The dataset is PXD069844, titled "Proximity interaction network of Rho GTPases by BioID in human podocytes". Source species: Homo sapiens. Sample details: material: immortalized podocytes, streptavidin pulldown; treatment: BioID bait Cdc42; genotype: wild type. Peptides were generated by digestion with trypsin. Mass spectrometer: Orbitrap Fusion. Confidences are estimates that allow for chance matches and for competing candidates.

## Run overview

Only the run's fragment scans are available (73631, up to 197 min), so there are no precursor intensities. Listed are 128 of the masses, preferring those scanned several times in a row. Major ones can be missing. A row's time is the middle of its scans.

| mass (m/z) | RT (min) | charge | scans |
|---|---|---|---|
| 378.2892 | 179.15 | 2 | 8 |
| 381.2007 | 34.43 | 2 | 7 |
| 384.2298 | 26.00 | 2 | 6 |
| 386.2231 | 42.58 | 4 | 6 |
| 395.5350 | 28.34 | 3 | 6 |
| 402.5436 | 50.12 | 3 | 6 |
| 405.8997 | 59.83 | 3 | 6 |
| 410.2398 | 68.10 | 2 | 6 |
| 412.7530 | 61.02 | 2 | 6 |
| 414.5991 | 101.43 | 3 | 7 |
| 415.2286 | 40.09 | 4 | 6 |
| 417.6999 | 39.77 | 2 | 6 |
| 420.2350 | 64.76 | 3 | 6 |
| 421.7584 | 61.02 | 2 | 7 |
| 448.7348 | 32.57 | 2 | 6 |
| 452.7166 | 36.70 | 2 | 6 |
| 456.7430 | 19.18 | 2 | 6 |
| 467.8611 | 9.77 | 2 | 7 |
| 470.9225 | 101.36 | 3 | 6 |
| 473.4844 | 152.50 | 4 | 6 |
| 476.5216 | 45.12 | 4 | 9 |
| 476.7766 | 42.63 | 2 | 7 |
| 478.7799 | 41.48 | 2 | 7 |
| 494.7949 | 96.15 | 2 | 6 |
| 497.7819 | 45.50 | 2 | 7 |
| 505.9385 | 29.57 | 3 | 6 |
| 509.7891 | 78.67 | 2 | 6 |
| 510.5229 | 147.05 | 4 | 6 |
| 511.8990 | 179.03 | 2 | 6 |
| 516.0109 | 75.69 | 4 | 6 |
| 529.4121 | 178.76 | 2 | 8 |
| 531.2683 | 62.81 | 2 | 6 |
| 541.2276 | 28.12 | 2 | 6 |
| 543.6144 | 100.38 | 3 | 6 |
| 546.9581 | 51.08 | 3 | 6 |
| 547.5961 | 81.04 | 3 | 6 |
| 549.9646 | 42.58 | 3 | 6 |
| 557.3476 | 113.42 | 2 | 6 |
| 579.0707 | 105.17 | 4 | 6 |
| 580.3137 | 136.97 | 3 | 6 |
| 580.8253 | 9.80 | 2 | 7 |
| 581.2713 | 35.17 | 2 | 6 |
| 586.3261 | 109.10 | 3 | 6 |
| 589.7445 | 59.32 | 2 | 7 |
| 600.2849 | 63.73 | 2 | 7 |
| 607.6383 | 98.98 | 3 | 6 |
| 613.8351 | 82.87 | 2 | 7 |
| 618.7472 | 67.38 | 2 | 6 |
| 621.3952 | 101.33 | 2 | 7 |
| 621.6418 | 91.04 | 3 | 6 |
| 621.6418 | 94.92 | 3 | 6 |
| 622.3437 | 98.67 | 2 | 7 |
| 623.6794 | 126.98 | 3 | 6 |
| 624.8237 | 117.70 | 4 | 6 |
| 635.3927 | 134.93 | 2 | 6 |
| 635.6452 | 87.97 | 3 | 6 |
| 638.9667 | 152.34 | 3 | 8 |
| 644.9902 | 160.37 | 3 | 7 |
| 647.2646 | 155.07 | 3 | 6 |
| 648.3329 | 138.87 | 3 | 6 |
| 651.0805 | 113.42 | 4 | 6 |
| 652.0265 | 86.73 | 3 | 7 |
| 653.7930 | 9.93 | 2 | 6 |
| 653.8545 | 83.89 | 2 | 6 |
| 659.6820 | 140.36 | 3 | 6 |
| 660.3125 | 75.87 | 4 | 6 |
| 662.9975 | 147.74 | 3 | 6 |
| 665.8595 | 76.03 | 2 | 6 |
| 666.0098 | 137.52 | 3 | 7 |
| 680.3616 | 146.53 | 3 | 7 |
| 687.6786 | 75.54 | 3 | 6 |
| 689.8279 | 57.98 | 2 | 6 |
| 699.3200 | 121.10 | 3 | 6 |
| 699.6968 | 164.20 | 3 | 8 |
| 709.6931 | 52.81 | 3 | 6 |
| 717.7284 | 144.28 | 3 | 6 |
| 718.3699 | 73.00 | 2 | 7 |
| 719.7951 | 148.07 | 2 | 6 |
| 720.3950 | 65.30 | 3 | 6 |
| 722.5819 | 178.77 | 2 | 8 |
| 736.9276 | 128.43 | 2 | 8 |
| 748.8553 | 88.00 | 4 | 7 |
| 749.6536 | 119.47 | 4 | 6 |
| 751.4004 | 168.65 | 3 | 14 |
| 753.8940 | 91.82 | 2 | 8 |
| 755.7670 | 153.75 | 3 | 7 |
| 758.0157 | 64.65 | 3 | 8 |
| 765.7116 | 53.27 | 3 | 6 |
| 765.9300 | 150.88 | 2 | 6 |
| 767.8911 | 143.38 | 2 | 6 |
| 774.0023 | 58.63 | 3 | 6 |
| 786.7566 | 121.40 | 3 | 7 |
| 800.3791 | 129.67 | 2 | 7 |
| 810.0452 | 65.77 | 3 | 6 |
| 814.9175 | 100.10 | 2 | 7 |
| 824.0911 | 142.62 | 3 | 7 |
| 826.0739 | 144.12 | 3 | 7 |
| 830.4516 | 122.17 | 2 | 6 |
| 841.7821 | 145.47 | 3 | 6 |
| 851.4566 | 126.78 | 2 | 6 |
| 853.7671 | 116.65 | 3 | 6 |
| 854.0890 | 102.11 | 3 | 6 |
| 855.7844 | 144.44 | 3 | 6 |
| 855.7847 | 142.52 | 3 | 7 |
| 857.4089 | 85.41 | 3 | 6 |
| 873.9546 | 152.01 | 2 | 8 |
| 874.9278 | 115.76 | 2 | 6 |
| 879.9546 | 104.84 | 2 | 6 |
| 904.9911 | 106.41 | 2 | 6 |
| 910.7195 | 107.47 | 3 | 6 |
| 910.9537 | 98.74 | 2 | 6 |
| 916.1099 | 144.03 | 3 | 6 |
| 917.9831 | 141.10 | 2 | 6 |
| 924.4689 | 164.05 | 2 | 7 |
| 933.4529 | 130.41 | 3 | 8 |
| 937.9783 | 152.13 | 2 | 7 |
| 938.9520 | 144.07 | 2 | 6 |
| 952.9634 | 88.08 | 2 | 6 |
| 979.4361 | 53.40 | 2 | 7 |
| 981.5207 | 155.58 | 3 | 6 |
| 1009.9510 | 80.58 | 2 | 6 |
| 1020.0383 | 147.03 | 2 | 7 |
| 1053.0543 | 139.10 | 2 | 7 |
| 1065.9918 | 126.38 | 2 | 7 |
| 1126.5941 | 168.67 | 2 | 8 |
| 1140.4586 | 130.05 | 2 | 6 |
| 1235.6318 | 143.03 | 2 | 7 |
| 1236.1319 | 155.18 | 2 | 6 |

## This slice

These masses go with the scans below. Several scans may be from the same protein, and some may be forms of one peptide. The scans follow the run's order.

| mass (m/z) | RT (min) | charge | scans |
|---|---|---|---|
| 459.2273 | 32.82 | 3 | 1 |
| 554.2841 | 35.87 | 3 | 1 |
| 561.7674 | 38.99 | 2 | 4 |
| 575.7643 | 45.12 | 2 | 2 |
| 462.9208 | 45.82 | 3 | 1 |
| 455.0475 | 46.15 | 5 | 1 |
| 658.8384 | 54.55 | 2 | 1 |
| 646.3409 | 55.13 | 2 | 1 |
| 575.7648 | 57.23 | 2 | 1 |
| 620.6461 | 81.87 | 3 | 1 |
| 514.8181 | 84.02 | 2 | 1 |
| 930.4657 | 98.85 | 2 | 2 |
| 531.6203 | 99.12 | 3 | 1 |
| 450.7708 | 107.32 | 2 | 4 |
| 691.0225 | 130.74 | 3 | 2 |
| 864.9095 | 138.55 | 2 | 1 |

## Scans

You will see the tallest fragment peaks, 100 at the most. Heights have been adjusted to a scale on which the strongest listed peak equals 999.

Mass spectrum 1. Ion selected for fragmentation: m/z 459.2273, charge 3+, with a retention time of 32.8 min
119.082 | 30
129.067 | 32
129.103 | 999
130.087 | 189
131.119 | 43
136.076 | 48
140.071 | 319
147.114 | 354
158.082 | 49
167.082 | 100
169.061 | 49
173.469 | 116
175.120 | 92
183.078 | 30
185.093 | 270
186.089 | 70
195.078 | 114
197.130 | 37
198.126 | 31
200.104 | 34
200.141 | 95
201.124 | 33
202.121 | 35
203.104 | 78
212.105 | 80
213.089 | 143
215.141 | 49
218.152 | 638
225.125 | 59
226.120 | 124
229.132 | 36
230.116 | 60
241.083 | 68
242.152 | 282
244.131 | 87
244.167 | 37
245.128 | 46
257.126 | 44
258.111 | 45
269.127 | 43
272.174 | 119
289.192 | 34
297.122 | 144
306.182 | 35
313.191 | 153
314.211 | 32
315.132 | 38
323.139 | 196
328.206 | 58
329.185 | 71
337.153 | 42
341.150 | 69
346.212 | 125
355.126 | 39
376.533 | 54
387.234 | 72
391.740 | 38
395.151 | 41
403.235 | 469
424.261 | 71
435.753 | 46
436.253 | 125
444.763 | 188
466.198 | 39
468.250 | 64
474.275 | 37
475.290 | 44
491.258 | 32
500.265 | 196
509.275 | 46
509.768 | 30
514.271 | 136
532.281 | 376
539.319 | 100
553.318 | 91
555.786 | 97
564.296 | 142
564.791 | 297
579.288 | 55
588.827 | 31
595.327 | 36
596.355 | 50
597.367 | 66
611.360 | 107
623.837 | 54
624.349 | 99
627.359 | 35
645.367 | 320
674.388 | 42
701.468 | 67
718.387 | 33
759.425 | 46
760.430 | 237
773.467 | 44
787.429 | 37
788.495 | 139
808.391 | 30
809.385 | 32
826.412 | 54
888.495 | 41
Likeliest peptide: ETQEDKLEGGAAK (99%)
Source protein: Band 4.1-like protein 2 (EPB41L2, O43491)
Annotation: 129.103 [y1-H2O], 218.152 [y2], 403.235 [y5], 532.281 [y6], 147.114 [y1], 645.367 [y7], 564.791 [y11-NH3^2+], 500.265 [y10-H2O^2+], 130.087 [y1-NH3], 213.089 [b2-H2O], 564.296 [y11-H2O^2+], 514.271 [y6-H2O], 346.212 [y4], 200.141 [y2-H2O], 203.104 [a2], 387.234 [y8^2+], 329.185 [y4-NH3], 186.089 [internal GGA], 341.150 [b3-H2O], 826.412 [b7-H2O], 623.837 [y12^2+], 509.275 [y10^2+], 773.467 [y8], 257.126 [internal GGAA], 888.495 [y9], 315.132 [internal EGGA], 202.121 [y5^2+], 627.359 [y7-H2O], 200.104 [internal GAA], 289.192 [y3], 201.124 [y2-NH3]

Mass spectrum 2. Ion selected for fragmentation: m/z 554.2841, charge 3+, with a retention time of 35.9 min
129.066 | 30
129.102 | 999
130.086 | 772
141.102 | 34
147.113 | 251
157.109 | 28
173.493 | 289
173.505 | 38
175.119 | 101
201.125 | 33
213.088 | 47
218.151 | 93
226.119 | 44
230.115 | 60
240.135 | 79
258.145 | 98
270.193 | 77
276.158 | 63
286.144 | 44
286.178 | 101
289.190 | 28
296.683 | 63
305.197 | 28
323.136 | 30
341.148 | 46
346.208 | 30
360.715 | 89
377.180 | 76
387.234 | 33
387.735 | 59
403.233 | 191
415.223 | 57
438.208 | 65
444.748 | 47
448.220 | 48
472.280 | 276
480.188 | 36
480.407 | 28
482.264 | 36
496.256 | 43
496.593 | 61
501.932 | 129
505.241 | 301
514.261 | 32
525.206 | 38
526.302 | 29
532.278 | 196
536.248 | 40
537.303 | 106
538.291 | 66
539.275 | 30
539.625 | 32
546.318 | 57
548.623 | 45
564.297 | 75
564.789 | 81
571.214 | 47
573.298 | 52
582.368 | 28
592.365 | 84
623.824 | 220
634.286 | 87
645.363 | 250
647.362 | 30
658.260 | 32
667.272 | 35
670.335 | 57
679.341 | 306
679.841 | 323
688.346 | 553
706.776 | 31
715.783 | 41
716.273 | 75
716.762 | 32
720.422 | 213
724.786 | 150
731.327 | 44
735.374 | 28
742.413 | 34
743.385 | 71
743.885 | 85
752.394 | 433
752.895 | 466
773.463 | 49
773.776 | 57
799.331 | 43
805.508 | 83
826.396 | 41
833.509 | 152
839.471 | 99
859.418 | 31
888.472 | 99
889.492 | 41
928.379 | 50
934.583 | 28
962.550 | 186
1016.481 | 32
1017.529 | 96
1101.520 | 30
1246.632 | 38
Relative to scan 1, the neutral mass is about 285.17 Da heavier. Recurring here: scan 1's y3, y4, y5, y6, y7, y8, y8^2+ and y12^2+.
Likeliest peptide: VK(cm)ETQEDKLEGGAAK (60%)
Source protein: Band 4.1-like protein 2 (EPB41L2, O43491), if the peptide is right
Annotation: 129.102 [y1-H2O], 130.086 [y1-NH3], 688.346 [y13^2+], 679.841 [y13-NH3^2+], 679.341 [y13-H2O^2+], 147.113 [y1], 645.363 [y7], 623.824 [y12^2+], 532.278 [y6], 403.233 [y5], 286.178 [b2], 1017.529 [y10], 218.151 [y2], 564.789 [y11-NH3^2+], 564.297 [y11-H2O^2+], 415.223 [b3], 573.298 [y11^2+], 773.463 [y8], 444.748 [y9^2+], 1246.632 [y12], 201.125 [y2-NH3], 387.234 [y8^2+], 514.261 [y6-H2O], 346.208 [y4], 289.190 [y3]

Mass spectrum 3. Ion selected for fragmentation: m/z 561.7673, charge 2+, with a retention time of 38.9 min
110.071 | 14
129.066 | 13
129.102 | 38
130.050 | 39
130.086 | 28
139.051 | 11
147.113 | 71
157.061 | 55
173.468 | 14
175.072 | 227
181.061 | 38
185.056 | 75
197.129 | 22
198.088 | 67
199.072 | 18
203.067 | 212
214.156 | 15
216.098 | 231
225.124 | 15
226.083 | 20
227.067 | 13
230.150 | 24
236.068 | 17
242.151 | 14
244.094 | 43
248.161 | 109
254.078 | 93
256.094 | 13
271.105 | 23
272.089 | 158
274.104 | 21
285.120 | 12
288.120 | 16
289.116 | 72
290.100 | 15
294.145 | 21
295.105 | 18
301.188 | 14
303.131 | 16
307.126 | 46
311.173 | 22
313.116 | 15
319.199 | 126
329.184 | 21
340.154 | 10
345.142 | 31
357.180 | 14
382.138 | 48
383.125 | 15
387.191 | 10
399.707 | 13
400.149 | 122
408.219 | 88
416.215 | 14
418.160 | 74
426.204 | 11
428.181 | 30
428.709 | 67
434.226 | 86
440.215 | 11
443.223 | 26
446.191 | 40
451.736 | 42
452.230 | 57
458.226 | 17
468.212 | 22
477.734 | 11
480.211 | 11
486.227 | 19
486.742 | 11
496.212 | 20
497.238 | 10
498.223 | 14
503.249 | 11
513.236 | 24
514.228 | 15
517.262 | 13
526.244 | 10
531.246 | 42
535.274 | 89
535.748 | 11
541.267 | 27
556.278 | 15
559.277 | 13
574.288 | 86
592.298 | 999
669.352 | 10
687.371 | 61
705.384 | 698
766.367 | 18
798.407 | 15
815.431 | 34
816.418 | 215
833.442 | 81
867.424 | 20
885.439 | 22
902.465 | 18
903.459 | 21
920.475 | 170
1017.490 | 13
Likeliest peptide: DSSQLGTDATK (99%)
Source protein: Band 4.1-like protein 2 (EPB41L2, O43491)
Annotation: 592.298 [y6], 705.384 [y7], 216.098 [internal SQ], 175.072 [a2], 816.418 [y8-NH3], 203.067 [b2], 920.475 [y9], 272.089 [b3-H2O], 319.199 [y3], 400.149 [b4-H2O], 248.161 [y2], 535.274 [y5], 408.219 [y8-H2O^2+], 574.288 [y6-H2O], 434.226 [y4], 833.442 [y8], 185.056 [b2-H2O], 418.160 [b4], 147.113 [y1], 198.088 [internal SQ-H2O], 687.371 [y7-H2O], 452.230 [y9-NH3^2+], 451.736 [y9-H2O^2+], 531.246 [b5], 129.102 [y1-H2O], 815.431 [y8-H2O], 345.142 [internal GTDA], 130.086 [y1-NH3], 230.150 [y2-H2O], 513.236 [b5-H2O], 311.173 [internal SQL-H2O], 329.184 [internal SQL], 903.459 [y9-NH3], 274.104 [internal GTD], 902.465 [y9-H2O], 303.131 [internal SSQ], 288.120 [internal TDA], 290.100 [b3], 214.156 [internal QL-CO], 416.215 [y4-H2O], 242.151 [internal QL], 301.188 [y3-H2O], 256.094 [internal GTD-H2O], 517.262 [y5-H2O], 285.120 [internal SSQ-H2O], 503.249 [a5], 387.191 [internal LGTD]

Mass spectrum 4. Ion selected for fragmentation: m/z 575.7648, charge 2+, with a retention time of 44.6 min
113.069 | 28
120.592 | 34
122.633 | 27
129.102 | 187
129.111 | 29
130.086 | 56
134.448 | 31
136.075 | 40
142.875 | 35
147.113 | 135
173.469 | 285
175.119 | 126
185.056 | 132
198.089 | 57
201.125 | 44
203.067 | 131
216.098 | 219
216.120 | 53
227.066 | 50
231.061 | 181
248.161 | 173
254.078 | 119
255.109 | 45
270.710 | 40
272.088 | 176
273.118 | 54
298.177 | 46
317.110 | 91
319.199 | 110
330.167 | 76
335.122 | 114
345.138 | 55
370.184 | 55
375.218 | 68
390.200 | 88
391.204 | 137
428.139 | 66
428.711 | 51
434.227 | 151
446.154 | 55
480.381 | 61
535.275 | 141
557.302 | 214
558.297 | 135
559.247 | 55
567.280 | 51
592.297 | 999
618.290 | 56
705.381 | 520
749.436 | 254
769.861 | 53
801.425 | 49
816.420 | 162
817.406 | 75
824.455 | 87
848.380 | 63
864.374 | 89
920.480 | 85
Relative to scan 3, the neutral mass is about 28.00 Da heavier. Shared peaks include scan 3's y1, y2, y3, y4, y5, y6, y7 and y9. Shifted by that mass: scan 3's b2 to 231.061, b4 to 446.154.
Likeliest peptide: (fo)-DSSQLGTDATK (60%) or DSS(fo)QLGTDATK (15%) or DS(fo)SQLGTDATK (10%)
These differ only in where the modification sits.
Source protein: Band 4.1-like protein 2 (EPB41L2, O43491), if the peptide is right
Annotation (first sequence): 592.297 [y6], 705.381 [y7], 216.098 [internal SQ], 129.102 [y1-H2O], 231.061 [b2], 248.161 [y2], 816.420 [y8-NH3], 434.227 [y4], 535.275 [y5], 147.113 [y1], 203.067 [a2], 319.199 [y3], 920.480 [y9], 428.139 [b4-H2O], 198.089 [internal SQ-H2O], 130.086 [y1-NH3], 446.154 [b4]

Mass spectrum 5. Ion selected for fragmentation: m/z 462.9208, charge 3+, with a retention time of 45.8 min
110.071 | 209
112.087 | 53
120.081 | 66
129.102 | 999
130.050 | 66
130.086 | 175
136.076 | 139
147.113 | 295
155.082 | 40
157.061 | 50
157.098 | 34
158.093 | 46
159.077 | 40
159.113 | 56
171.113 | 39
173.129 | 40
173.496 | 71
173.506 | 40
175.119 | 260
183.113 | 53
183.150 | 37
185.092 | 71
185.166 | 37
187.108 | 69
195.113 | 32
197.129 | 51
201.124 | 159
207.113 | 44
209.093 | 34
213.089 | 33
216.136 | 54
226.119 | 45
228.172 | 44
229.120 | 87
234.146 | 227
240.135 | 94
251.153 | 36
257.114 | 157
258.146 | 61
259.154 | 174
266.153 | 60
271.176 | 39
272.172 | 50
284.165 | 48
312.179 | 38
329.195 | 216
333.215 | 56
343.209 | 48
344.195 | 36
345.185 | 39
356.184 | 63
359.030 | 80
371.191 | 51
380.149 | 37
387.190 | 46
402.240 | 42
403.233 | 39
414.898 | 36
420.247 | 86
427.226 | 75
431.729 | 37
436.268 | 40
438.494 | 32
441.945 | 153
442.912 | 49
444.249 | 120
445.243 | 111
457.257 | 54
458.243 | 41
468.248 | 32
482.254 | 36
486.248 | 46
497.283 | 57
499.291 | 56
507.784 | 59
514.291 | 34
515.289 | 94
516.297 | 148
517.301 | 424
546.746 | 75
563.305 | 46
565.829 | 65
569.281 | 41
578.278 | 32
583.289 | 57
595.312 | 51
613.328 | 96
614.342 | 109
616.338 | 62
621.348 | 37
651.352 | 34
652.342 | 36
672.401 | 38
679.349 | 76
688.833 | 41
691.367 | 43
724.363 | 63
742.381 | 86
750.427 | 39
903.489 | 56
Likeliest peptide: (fo)-VEVKEEKPSVSK (90%)
Source protein: Band 4.1-like protein 2 (EPB41L2, O43491)
Annotation: 129.102 [y1-H2O], 517.301 [y5], 147.113 [y1], 234.146 [y2], 130.086 [y1-NH3], 259.154 [y5^2+], 257.114 [b2], 516.297 [y9^2+], 613.328 [b5], 515.289 [internal KEEK], 229.120 [a2], 420.247 [y4], 427.226 [b7-NH3^2+], 565.829 [y10^2+], 724.363 [b6-H2O], 356.184 [b3], 266.153 [internal PSV-H2O], 507.784 [y9-NH3^2+], 499.291 [y5-H2O], 333.215 [y3], 903.489 [y8], 216.136 [y2-H2O], 595.312 [b5-H2O], 284.165 [internal PSV], 387.190 [internal KEE], 402.240 [y4-H2O], 621.348 [y11-H2O^2+]

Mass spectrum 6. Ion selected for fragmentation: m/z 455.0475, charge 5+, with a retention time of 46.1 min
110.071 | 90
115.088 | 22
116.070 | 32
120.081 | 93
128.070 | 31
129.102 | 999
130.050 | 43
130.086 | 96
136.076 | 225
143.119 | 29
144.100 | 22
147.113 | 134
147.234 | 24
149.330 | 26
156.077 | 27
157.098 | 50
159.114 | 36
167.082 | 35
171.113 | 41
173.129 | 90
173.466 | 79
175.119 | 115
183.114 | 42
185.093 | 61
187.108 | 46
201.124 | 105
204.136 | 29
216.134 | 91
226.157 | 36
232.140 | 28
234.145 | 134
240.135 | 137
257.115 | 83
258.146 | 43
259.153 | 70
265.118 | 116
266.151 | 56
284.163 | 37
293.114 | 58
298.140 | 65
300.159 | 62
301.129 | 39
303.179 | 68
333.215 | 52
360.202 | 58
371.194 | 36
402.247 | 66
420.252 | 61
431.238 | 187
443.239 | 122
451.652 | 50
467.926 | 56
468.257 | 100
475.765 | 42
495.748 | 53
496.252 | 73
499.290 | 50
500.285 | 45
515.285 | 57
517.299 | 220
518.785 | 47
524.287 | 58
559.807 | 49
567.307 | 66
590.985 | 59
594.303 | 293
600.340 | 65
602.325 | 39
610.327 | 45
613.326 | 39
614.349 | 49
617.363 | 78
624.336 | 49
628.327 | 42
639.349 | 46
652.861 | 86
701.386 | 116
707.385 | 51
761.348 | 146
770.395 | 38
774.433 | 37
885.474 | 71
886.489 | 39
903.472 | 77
Compared with scan 5, the neutral mass is about 884.46 Da heavier. Recurring here: scan 5's b5, y1, y2, y3, y4, y5, y5^2+ and y8.
Likeliest peptide: (fo)-VEVKEEKPSVSKEEKPSVSK (90%)
Source protein: Band 4.1-like protein 2 (EPB41L2, O43491)
Annotation: 129.102 [y1-H2O], 517.299 [y5], 147.113 [y1], 234.145 [y2], 443.239 [y8-H2O^2+], 701.386 [y13^2+], 130.086 [y1-NH3], 216.134 [y2-H2O], 652.861 [y12^2+], 257.115 [b2], 903.472 [y8], 885.474 [y8-H2O], 259.153 [y5^2+], 600.340 [y11-H2O^2+], 420.252 [y4], 515.285 [internal KEEK], 467.926 [y13^3+], 266.151 [internal PSV-H2O], 333.215 [y3], 499.290 [y5-H2O], 559.807 [y10^2+], 639.349 [y17^3+], 628.327 [internal PSVSKE], 613.326 [b5], 284.163 [internal PSV], 774.433 [y7], 371.194 [internal PSVS], 128.070 [b1]

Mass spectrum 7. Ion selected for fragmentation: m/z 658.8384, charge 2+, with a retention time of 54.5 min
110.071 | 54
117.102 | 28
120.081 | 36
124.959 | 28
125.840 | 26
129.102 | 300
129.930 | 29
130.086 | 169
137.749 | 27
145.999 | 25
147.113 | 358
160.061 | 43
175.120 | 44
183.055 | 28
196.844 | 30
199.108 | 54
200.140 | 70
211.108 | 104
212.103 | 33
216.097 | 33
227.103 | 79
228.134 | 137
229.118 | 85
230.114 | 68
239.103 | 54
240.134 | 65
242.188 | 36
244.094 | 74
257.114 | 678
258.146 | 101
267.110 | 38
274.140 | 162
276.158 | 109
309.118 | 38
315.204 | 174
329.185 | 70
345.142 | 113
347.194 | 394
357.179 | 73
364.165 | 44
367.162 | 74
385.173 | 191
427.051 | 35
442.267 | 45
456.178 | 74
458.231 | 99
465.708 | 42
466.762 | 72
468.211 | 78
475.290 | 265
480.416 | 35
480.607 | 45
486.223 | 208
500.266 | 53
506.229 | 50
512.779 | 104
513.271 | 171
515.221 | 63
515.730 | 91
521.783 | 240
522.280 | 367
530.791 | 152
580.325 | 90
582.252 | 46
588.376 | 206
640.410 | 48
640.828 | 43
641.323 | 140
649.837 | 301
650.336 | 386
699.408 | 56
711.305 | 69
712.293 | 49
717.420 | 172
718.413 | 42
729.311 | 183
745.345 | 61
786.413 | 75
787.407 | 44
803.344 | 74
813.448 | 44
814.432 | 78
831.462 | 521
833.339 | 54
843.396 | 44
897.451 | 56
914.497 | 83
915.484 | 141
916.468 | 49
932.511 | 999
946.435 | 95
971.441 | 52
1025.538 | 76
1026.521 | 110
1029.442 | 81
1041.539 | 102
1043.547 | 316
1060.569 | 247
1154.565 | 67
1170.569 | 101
Likeliest peptide: (fo)-EVQTNELKAEK (90%)
Source protein: Band 4.1-like protein 2 (EPB41L2, O43491)
Annotation: 932.511 [y8], 257.114 [b2], 831.462 [y7], 347.194 [y3], 650.336 [p-NH3^2+], 522.280 [y9-NH3^2+], 147.113 [y1], 1043.547 [y9-NH3], 649.837 [p-H2O^2+], 129.102 [y1-H2O], 475.290 [y4], 1060.569 [y9], 521.783 [y9-H2O^2+], 486.223 [b4], 588.376 [y5], 385.173 [b3], 729.311 [b6], 717.420 [y6], 130.086 [y1-NH3], 530.791 [y9^2+], 915.484 [y8-NH3], 228.134 [internal VQ], 345.142 [internal TNE], 276.158 [y2], 1041.539 [b9], 1170.569 [b10], 258.146 [y2-H2O], 580.325 [y10^2+], 229.118 [a2], 914.497 [y8-H2O], 468.211 [b4-H2O], 814.432 [y7-NH3], 244.094 [internal NE], 367.162 [b3-H2O], 357.179 [a3], 466.762 [y8^2+], 329.185 [y3-H2O], 200.140 [internal KA], 711.305 [b6-H2O], 230.114 [internal QT], 699.408 [y6-H2O], 239.103 [b2-H2O], 712.293 [b6-NH3], 582.252 [b5-H2O], 442.267 [internal ELKA], 813.448 [y7-H2O], 242.188 [internal LK], 216.097 [internal TN], 212.103 [internal QT-H2O]

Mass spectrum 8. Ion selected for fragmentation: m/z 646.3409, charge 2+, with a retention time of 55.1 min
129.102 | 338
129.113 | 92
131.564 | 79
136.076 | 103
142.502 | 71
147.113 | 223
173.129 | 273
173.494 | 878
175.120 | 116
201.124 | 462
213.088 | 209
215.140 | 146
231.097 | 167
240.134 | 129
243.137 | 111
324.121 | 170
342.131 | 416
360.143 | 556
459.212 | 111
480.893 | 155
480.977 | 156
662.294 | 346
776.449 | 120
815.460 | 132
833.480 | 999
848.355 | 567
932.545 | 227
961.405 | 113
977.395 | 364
Likeliest peptide: (fo)-TTEVGSVSEVKK (35%)
Source protein: Band 4.1-like protein 2 (EPB41L2, O43491), if the peptide is right
Annotation: 833.480 [y8], 360.143 [b3], 342.131 [b3-H2O], 129.102 [y1-H2O], 932.545 [y9], 147.113 [y1], 213.088 [b2-H2O], 231.097 [b2], 815.460 [y8-H2O], 776.449 [y7], 459.212 [b4]

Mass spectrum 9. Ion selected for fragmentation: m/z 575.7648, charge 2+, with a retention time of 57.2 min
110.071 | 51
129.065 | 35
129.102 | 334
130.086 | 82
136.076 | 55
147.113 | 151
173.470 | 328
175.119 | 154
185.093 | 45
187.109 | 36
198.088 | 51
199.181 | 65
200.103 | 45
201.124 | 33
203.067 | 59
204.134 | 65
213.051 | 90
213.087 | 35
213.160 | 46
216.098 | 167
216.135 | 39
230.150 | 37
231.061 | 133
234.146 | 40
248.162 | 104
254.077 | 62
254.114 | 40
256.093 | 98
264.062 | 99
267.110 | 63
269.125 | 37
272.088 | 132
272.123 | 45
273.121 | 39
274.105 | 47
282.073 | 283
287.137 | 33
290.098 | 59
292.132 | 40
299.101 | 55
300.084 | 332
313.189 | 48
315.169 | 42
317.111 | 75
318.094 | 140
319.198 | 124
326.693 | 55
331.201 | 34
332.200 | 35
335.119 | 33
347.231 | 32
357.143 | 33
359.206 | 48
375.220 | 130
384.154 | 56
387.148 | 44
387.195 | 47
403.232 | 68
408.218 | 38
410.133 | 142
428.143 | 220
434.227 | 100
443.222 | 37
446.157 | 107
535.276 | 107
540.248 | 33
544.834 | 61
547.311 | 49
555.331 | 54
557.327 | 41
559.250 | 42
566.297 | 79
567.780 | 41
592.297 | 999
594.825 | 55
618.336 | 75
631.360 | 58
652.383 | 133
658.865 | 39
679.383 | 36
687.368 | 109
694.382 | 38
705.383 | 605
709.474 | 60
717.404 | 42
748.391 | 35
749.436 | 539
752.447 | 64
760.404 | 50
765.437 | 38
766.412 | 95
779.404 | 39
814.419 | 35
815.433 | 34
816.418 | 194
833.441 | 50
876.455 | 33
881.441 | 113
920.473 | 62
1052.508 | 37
Relative to scan 3, this peptide measures about 28.00 Da heavier. Recurring here: scan 3's y2, y3, y4, y5, y6, y7, y8 and y9. Shifted by that mass: that scan's b2 to 231.061, b3 to 318.094, b4 to 446.157.
Likeliest peptide: (fo)-DSSQLGTDATK (80%) or DS(fo)SQLGTDATK (5%)
These differ only in where the modification sits.
Source protein: Band 4.1-like protein 2 (EPB41L2, O43491)
Annotation (first sequence): 592.297 [y6], 705.383 [y7], 129.102 [y1-H2O], 300.084 [b3-H2O], 428.143 [b4-H2O], 816.418 [y8-NH3], 216.098 [internal SQ], 147.113 [y1], 318.094 [b3], 231.061 [b2], 319.198 [y3], 687.368 [y7-H2O], 446.157 [b4], 535.276 [y5], 248.162 [y2], 434.227 [y4], 256.093 [internal GTD-H2O], 213.051 [b2-H2O], 130.086 [y1-NH3], 920.473 [y9], 203.067 [a2], 290.098 [a3], 198.088 [internal SQ-H2O], 833.441 [y8], 274.105 [internal GTD], 408.218 [y8-H2O^2+], 230.150 [y2-H2O], 815.433 [y8-H2O]

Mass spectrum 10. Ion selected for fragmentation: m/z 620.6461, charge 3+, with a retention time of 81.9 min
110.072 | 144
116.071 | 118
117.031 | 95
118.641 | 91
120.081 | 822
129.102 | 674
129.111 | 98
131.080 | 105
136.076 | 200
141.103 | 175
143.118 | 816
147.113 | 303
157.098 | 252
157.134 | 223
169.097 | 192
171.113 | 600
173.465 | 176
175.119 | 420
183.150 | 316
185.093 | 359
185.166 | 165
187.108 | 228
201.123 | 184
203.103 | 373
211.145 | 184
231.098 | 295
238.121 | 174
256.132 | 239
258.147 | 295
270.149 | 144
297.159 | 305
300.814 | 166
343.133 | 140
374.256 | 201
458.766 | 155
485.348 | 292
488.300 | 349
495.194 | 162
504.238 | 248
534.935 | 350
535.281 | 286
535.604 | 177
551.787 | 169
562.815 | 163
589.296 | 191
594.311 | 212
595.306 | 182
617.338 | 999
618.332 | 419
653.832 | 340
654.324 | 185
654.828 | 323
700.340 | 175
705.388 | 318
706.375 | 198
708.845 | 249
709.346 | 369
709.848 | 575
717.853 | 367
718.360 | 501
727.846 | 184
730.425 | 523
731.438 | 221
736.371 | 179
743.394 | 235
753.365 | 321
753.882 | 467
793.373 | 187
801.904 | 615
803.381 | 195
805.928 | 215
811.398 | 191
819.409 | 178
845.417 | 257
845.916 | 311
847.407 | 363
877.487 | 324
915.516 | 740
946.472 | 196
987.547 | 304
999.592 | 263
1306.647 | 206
Likeliest peptide: GLSPAQADS(fo)QFLENAKR (85%)
Source protein: Band 4.1-like protein 2 (EPB41L2, O43491)
Annotation: 617.338 [y5], 120.081 [Imm-F], 143.118 [a2], 801.904 [y14^2+], 171.113 [b2], 709.848 [y12-NH3^2+ iso1], 730.425 [y6], 718.360 [y12^2+ iso1], 175.119 [y1], 709.346 [y12-NH3^2+], 717.853 [y12^2+], 534.935 [y14^3+], 488.300 [y4], 653.832 [y11^2+], 877.487 [y7], 753.365 [y13^2+], 845.916 [y15^2+ iso1], 297.159 [internal PAQ], 987.547 [y8-H2O], 258.147 [b3], 845.417 [y15^2+], 708.845 [y12-H2O^2+], 256.132 [internal SPA], 1306.647 [y11], 374.256 [y3], 793.373 [y14-NH3^2+], 238.121 [internal SPA-H2O], 551.787 [y9-H2O^2+]

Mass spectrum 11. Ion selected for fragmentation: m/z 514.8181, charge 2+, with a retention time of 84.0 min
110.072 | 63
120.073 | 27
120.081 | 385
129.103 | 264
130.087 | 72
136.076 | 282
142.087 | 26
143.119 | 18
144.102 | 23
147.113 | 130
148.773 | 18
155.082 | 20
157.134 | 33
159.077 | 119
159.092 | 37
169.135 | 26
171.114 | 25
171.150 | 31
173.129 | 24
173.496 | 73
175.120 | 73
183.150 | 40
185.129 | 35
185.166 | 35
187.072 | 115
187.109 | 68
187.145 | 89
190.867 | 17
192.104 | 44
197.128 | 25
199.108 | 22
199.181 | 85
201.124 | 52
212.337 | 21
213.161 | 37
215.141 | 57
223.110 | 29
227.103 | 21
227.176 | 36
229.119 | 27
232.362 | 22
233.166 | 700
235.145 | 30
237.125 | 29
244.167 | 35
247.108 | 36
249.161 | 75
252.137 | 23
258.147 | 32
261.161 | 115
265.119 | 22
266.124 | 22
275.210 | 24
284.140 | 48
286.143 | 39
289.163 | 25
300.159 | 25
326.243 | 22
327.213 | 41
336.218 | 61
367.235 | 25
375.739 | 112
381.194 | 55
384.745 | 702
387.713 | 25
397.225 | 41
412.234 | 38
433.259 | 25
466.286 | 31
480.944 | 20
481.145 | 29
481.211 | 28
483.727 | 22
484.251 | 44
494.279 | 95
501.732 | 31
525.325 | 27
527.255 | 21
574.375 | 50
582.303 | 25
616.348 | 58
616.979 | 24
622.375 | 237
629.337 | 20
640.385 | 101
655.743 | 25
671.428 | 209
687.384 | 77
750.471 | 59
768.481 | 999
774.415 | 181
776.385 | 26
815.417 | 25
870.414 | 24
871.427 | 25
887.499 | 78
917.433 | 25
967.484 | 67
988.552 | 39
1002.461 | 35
Likeliest peptide: FIPPWLKK (70%)
Source protein: Band 4.1-like protein 2 (EPB41L2, O43491), if the peptide is right
Annotation: 768.481 [y6], 384.745 [y6^2+], 233.166 [a2], 120.081 [Imm-F], 129.103 [y1-H2O], 622.375 [internal PPWLK], 671.428 [y5], 147.113 [y1], 261.161 [b2], 494.279 [internal IPPW], 130.087 [y1-NH3], 336.218 [y5^2+], 381.194 [internal PPW], 574.375 [y4], 284.140 [internal PW], 397.225 [internal PWL], 159.092 [Imm-W], 525.325 [internal PWLK], 433.259 [b7-NH3^2+], 275.210 [y2]

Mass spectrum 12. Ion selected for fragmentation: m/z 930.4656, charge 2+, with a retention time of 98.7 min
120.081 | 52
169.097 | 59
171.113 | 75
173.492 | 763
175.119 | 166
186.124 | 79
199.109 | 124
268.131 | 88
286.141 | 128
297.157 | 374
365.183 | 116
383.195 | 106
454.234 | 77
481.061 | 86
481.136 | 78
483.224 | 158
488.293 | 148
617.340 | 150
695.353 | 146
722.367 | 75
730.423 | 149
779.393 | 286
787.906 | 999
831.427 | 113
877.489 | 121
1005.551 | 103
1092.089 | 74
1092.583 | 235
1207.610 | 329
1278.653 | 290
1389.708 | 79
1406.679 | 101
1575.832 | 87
The same neutral mass as scan 10, in a different charge state, but 17 min later. A modification may sit on another residue here, which would move the fragments between the two sites. Recurring here: scan 10's y1, y4, y5, y6 and y7.
Likeliest peptide: (fo)-GLSPAQADSQFLENAKR (85%)
Source protein: Band 4.1-like protein 2 (EPB41L2, O43491)
Annotation: 787.906 [y14^2+], 297.157 [internal PAQ], 1207.610 [y10], 1278.653 [y11], 779.393 [y14-NH3^2+], 1092.583 [y9], 175.119 [y1], 483.224 [internal PAQAD], 617.340 [y5], 730.423 [y6], 488.293 [y4], 695.353 [y12-NH3^2+], 286.141 [b3], 199.109 [b2], 877.489 [y7], 365.183 [b4-H2O], 831.427 [y15^2+], 383.195 [b4], 1005.551 [y8], 1406.679 [y12], 268.131 [b3-H2O], 454.234 [b5], 171.113 [a2], 169.097 [internal PA], 120.081 [Imm-F]

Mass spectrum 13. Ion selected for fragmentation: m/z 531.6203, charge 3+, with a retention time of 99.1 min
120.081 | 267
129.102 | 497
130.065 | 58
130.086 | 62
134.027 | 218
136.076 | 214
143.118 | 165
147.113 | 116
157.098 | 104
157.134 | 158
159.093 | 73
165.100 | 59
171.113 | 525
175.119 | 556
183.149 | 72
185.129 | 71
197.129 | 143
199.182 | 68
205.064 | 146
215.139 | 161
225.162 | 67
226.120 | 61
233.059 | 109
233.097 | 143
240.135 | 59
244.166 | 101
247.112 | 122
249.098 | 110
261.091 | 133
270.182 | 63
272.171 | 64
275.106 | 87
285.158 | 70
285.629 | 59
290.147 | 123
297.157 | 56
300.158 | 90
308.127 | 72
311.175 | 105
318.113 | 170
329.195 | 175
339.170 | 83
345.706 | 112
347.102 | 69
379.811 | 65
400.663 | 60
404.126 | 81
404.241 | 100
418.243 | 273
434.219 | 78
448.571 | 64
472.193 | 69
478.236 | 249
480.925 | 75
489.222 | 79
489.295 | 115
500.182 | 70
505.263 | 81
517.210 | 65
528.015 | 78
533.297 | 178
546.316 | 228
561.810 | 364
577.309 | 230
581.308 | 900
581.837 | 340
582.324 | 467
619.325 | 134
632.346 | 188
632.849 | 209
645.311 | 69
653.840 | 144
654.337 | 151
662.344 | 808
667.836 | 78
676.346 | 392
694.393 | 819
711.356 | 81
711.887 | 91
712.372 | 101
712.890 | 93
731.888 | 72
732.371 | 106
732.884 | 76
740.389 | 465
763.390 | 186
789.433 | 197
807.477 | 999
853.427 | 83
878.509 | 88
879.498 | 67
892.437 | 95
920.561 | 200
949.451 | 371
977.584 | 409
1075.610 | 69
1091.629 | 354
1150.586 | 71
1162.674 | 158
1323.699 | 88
Likeliest peptide: LGVC(cm)ANGLLIYKDR (99%)
Source protein: Band 4.1-like protein 2 (EPB41L2, O43491)
Annotation: 807.477 [y6], 581.308 [y4], 694.393 [y5], 662.344 [y11^2+], 175.119 [y1], 171.113 [b2], 129.102 [internal GV-CO], 740.389 [y13^2+], 977.584 [y8], 1091.629 [y9], 581.837 [y10^2+], 418.243 [y3], 546.316 [y9^2+], 136.076 [Imm-Y], 920.561 [y7], 318.113 [internal GVC(cm)], 143.118 [a2], 1162.674 [y10], 205.064 [internal C(cm)A-CO], 233.097 [internal VC(cm)-CO], 261.091 [internal VC(cm)], 290.147 [y2], 489.295 [y8^2+], 233.059 [internal C(cm)A], 157.098 [internal GV], 404.241 [y6^2+], 404.126 [internal C(cm)ANG], 285.158 [internal NGL], 347.102 [internal C(cm)AN], 270.182 [b3]
Further peaks fit a co-eluting peptide: LGEWVGLC(cm)K, 2+, precursor 531.77. Ions: 147.113 [y1], 300.158 [b3], 308.127 [y2], 478.236 [y4], 577.309 [y5], 763.390 [y6], 949.451 [y8]

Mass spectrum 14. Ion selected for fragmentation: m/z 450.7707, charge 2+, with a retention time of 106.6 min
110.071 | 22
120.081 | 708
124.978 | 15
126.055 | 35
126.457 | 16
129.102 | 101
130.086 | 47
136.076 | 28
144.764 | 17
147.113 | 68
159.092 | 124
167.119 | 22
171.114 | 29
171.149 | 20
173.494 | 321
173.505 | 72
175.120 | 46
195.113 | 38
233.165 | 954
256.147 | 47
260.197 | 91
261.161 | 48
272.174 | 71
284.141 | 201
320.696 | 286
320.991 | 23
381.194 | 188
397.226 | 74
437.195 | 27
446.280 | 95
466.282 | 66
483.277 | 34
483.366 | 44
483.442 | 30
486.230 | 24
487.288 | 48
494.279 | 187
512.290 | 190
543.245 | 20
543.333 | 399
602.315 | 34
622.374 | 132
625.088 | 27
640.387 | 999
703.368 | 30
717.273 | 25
Likeliest peptide: FIPPWLK (98%)
Source protein: Band 4.1-like protein 2 (EPB41L2, O43491)
Annotation: 640.387 [y5], 233.165 [a2], 120.081 [Imm-F], 543.333 [y4], 320.696 [y5^2+], 284.141 [internal PW], 381.194 [internal PPW], 494.279 [internal IPPW], 159.092 [Imm-W], 129.102 [y1-H2O], 446.280 [y3], 260.197 [y2], 397.226 [internal PWL], 272.174 [y4^2+], 147.113 [y1], 261.161 [b2], 256.147 [internal PW-CO], 130.086 [y1-NH3], 195.113 [internal PP], 167.119 [internal PP-CO]

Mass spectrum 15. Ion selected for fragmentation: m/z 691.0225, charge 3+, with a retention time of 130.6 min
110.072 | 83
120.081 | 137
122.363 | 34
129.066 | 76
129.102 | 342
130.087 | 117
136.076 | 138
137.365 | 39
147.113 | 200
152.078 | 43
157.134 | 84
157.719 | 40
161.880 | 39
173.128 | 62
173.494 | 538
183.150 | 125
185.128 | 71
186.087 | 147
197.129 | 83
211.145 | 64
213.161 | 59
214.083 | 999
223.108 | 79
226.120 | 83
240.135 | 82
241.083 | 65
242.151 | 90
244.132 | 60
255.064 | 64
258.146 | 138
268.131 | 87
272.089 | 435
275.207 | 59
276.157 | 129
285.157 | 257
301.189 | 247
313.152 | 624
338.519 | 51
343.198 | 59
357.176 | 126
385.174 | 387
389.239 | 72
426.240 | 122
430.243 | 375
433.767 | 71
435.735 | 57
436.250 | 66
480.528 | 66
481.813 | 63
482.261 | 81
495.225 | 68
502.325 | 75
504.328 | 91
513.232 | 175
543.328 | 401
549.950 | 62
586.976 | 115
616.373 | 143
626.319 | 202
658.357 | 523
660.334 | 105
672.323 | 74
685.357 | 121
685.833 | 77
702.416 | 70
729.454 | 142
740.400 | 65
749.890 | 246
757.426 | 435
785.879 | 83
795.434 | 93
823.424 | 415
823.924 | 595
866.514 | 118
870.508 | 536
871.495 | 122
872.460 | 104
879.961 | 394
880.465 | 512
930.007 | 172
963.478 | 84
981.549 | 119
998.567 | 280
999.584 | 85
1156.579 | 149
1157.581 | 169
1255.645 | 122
Likeliest peptide: (fo)-GQVLFDKVC(cm)EHLNLLEK (90%)
Source protein: Band 4.1-like protein 2 (EPB41L2, O43491) (or a close relative)
Annotation: 214.083 [b2], 313.152 [b3], 823.924 [y13^2+ iso1], 880.465 [y14^2+ iso1], 823.424 [y13^2+], 879.961 [y14^2+], 129.102 [y1-H2O], 285.157 [a3], 749.890 [y12^2+], 147.113 [y1], 1157.581 [y9 iso1], 1156.579 [y9], 186.087 [a2], 616.373 [y5], 729.454 [y6], 258.146 [y2-H2O], 120.081 [Imm-F], 276.157 [y2], 426.240 [b4], 1255.645 [y10], 685.357 [p-NH3^3+], 866.514 [y7], 130.087 [y1-NH3], 586.976 [y14^3+], 110.072 [Imm-H], 502.325 [y4], 389.239 [y3], 433.767 [y7^2+], 343.198 [internal DKV]

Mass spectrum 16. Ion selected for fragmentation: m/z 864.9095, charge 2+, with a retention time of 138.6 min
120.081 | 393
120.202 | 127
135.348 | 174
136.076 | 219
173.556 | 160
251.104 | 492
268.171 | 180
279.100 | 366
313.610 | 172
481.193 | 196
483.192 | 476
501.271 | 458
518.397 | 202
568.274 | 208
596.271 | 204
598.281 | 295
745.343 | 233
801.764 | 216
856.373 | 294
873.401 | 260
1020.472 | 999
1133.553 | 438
Likeliest peptide: DYFGLLFQES(fo)PEQK (90%)
Source protein: Band 4.1-like protein 2 (EPB41L2, O43491)
Annotation: 1020.472 [y8], 251.104 [a2], 483.192 [b4], 501.271 [y4], 1133.553 [y9], 120.081 [Imm-F], 279.100 [b2], 856.373 [y7-NH3], 873.401 [y7], 745.343 [y6], 136.076 [Imm-Y], 596.271 [b5]

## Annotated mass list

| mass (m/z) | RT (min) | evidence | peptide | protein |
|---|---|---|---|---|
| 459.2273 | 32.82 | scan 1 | ETQEDKLEGGAAK | EPB41L2 |
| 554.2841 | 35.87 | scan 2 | VK(cm)ETQEDKLEGGAAK (uncertain) | EPB41L2, if the peptide is right |
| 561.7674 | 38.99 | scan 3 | DSSQLGTDATK | EPB41L2 |
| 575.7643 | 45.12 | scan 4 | (fo)-DSSQLGTDATK (uncertain) | EPB41L2, if the peptide is right |
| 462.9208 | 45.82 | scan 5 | (fo)-VEVKEEKPSVSK | EPB41L2 |
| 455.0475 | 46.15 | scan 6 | (fo)-VEVKEEKPSVSKEEKPSVSK | EPB41L2 |
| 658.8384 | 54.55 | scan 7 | (fo)-EVQTNELKAEK | EPB41L2 |
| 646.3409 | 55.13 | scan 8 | (fo)-TTEVGSVSEVKK (only a guess) | EPB41L2, if the peptide is right |
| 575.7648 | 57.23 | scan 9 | (fo)-DSSQLGTDATK (site uncertain) | EPB41L2 |
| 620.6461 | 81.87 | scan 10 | GLSPAQADS(fo)QFLENAKR | EPB41L2 |
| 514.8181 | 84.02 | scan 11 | FIPPWLKK (uncertain) | EPB41L2, if the peptide is right |
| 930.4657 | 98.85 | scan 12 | (fo)-GLSPAQADSQFLENAKR | EPB41L2 |
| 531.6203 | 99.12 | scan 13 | LGVC(cm)ANGLLIYKDR | EPB41L2 |
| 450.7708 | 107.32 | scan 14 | FIPPWLK | EPB41L2 |
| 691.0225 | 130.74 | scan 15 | (fo)-GQVLFDKVC(cm)EHLNLLEK | EPB41L2 (or a close relative) |
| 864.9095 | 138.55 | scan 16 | DYFGLLFQES(fo)PEQK | EPB41L2 |

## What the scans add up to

- Scans 1, 3, 5, 6, 7, 9, 10, 12, 13, 14, 15 and 16: 10 peptides of Band 4.1-like protein 2 (EPB41L2, O43491). These scans cover residues 14-24, 77-83, 141-160, 179-191, 196-206, 240-270, 384-400 and 421-434 of its 1005 residues. 1 of the peptides could also come from a close relative. Scans 2, 4, 8 and 11 may belong here too.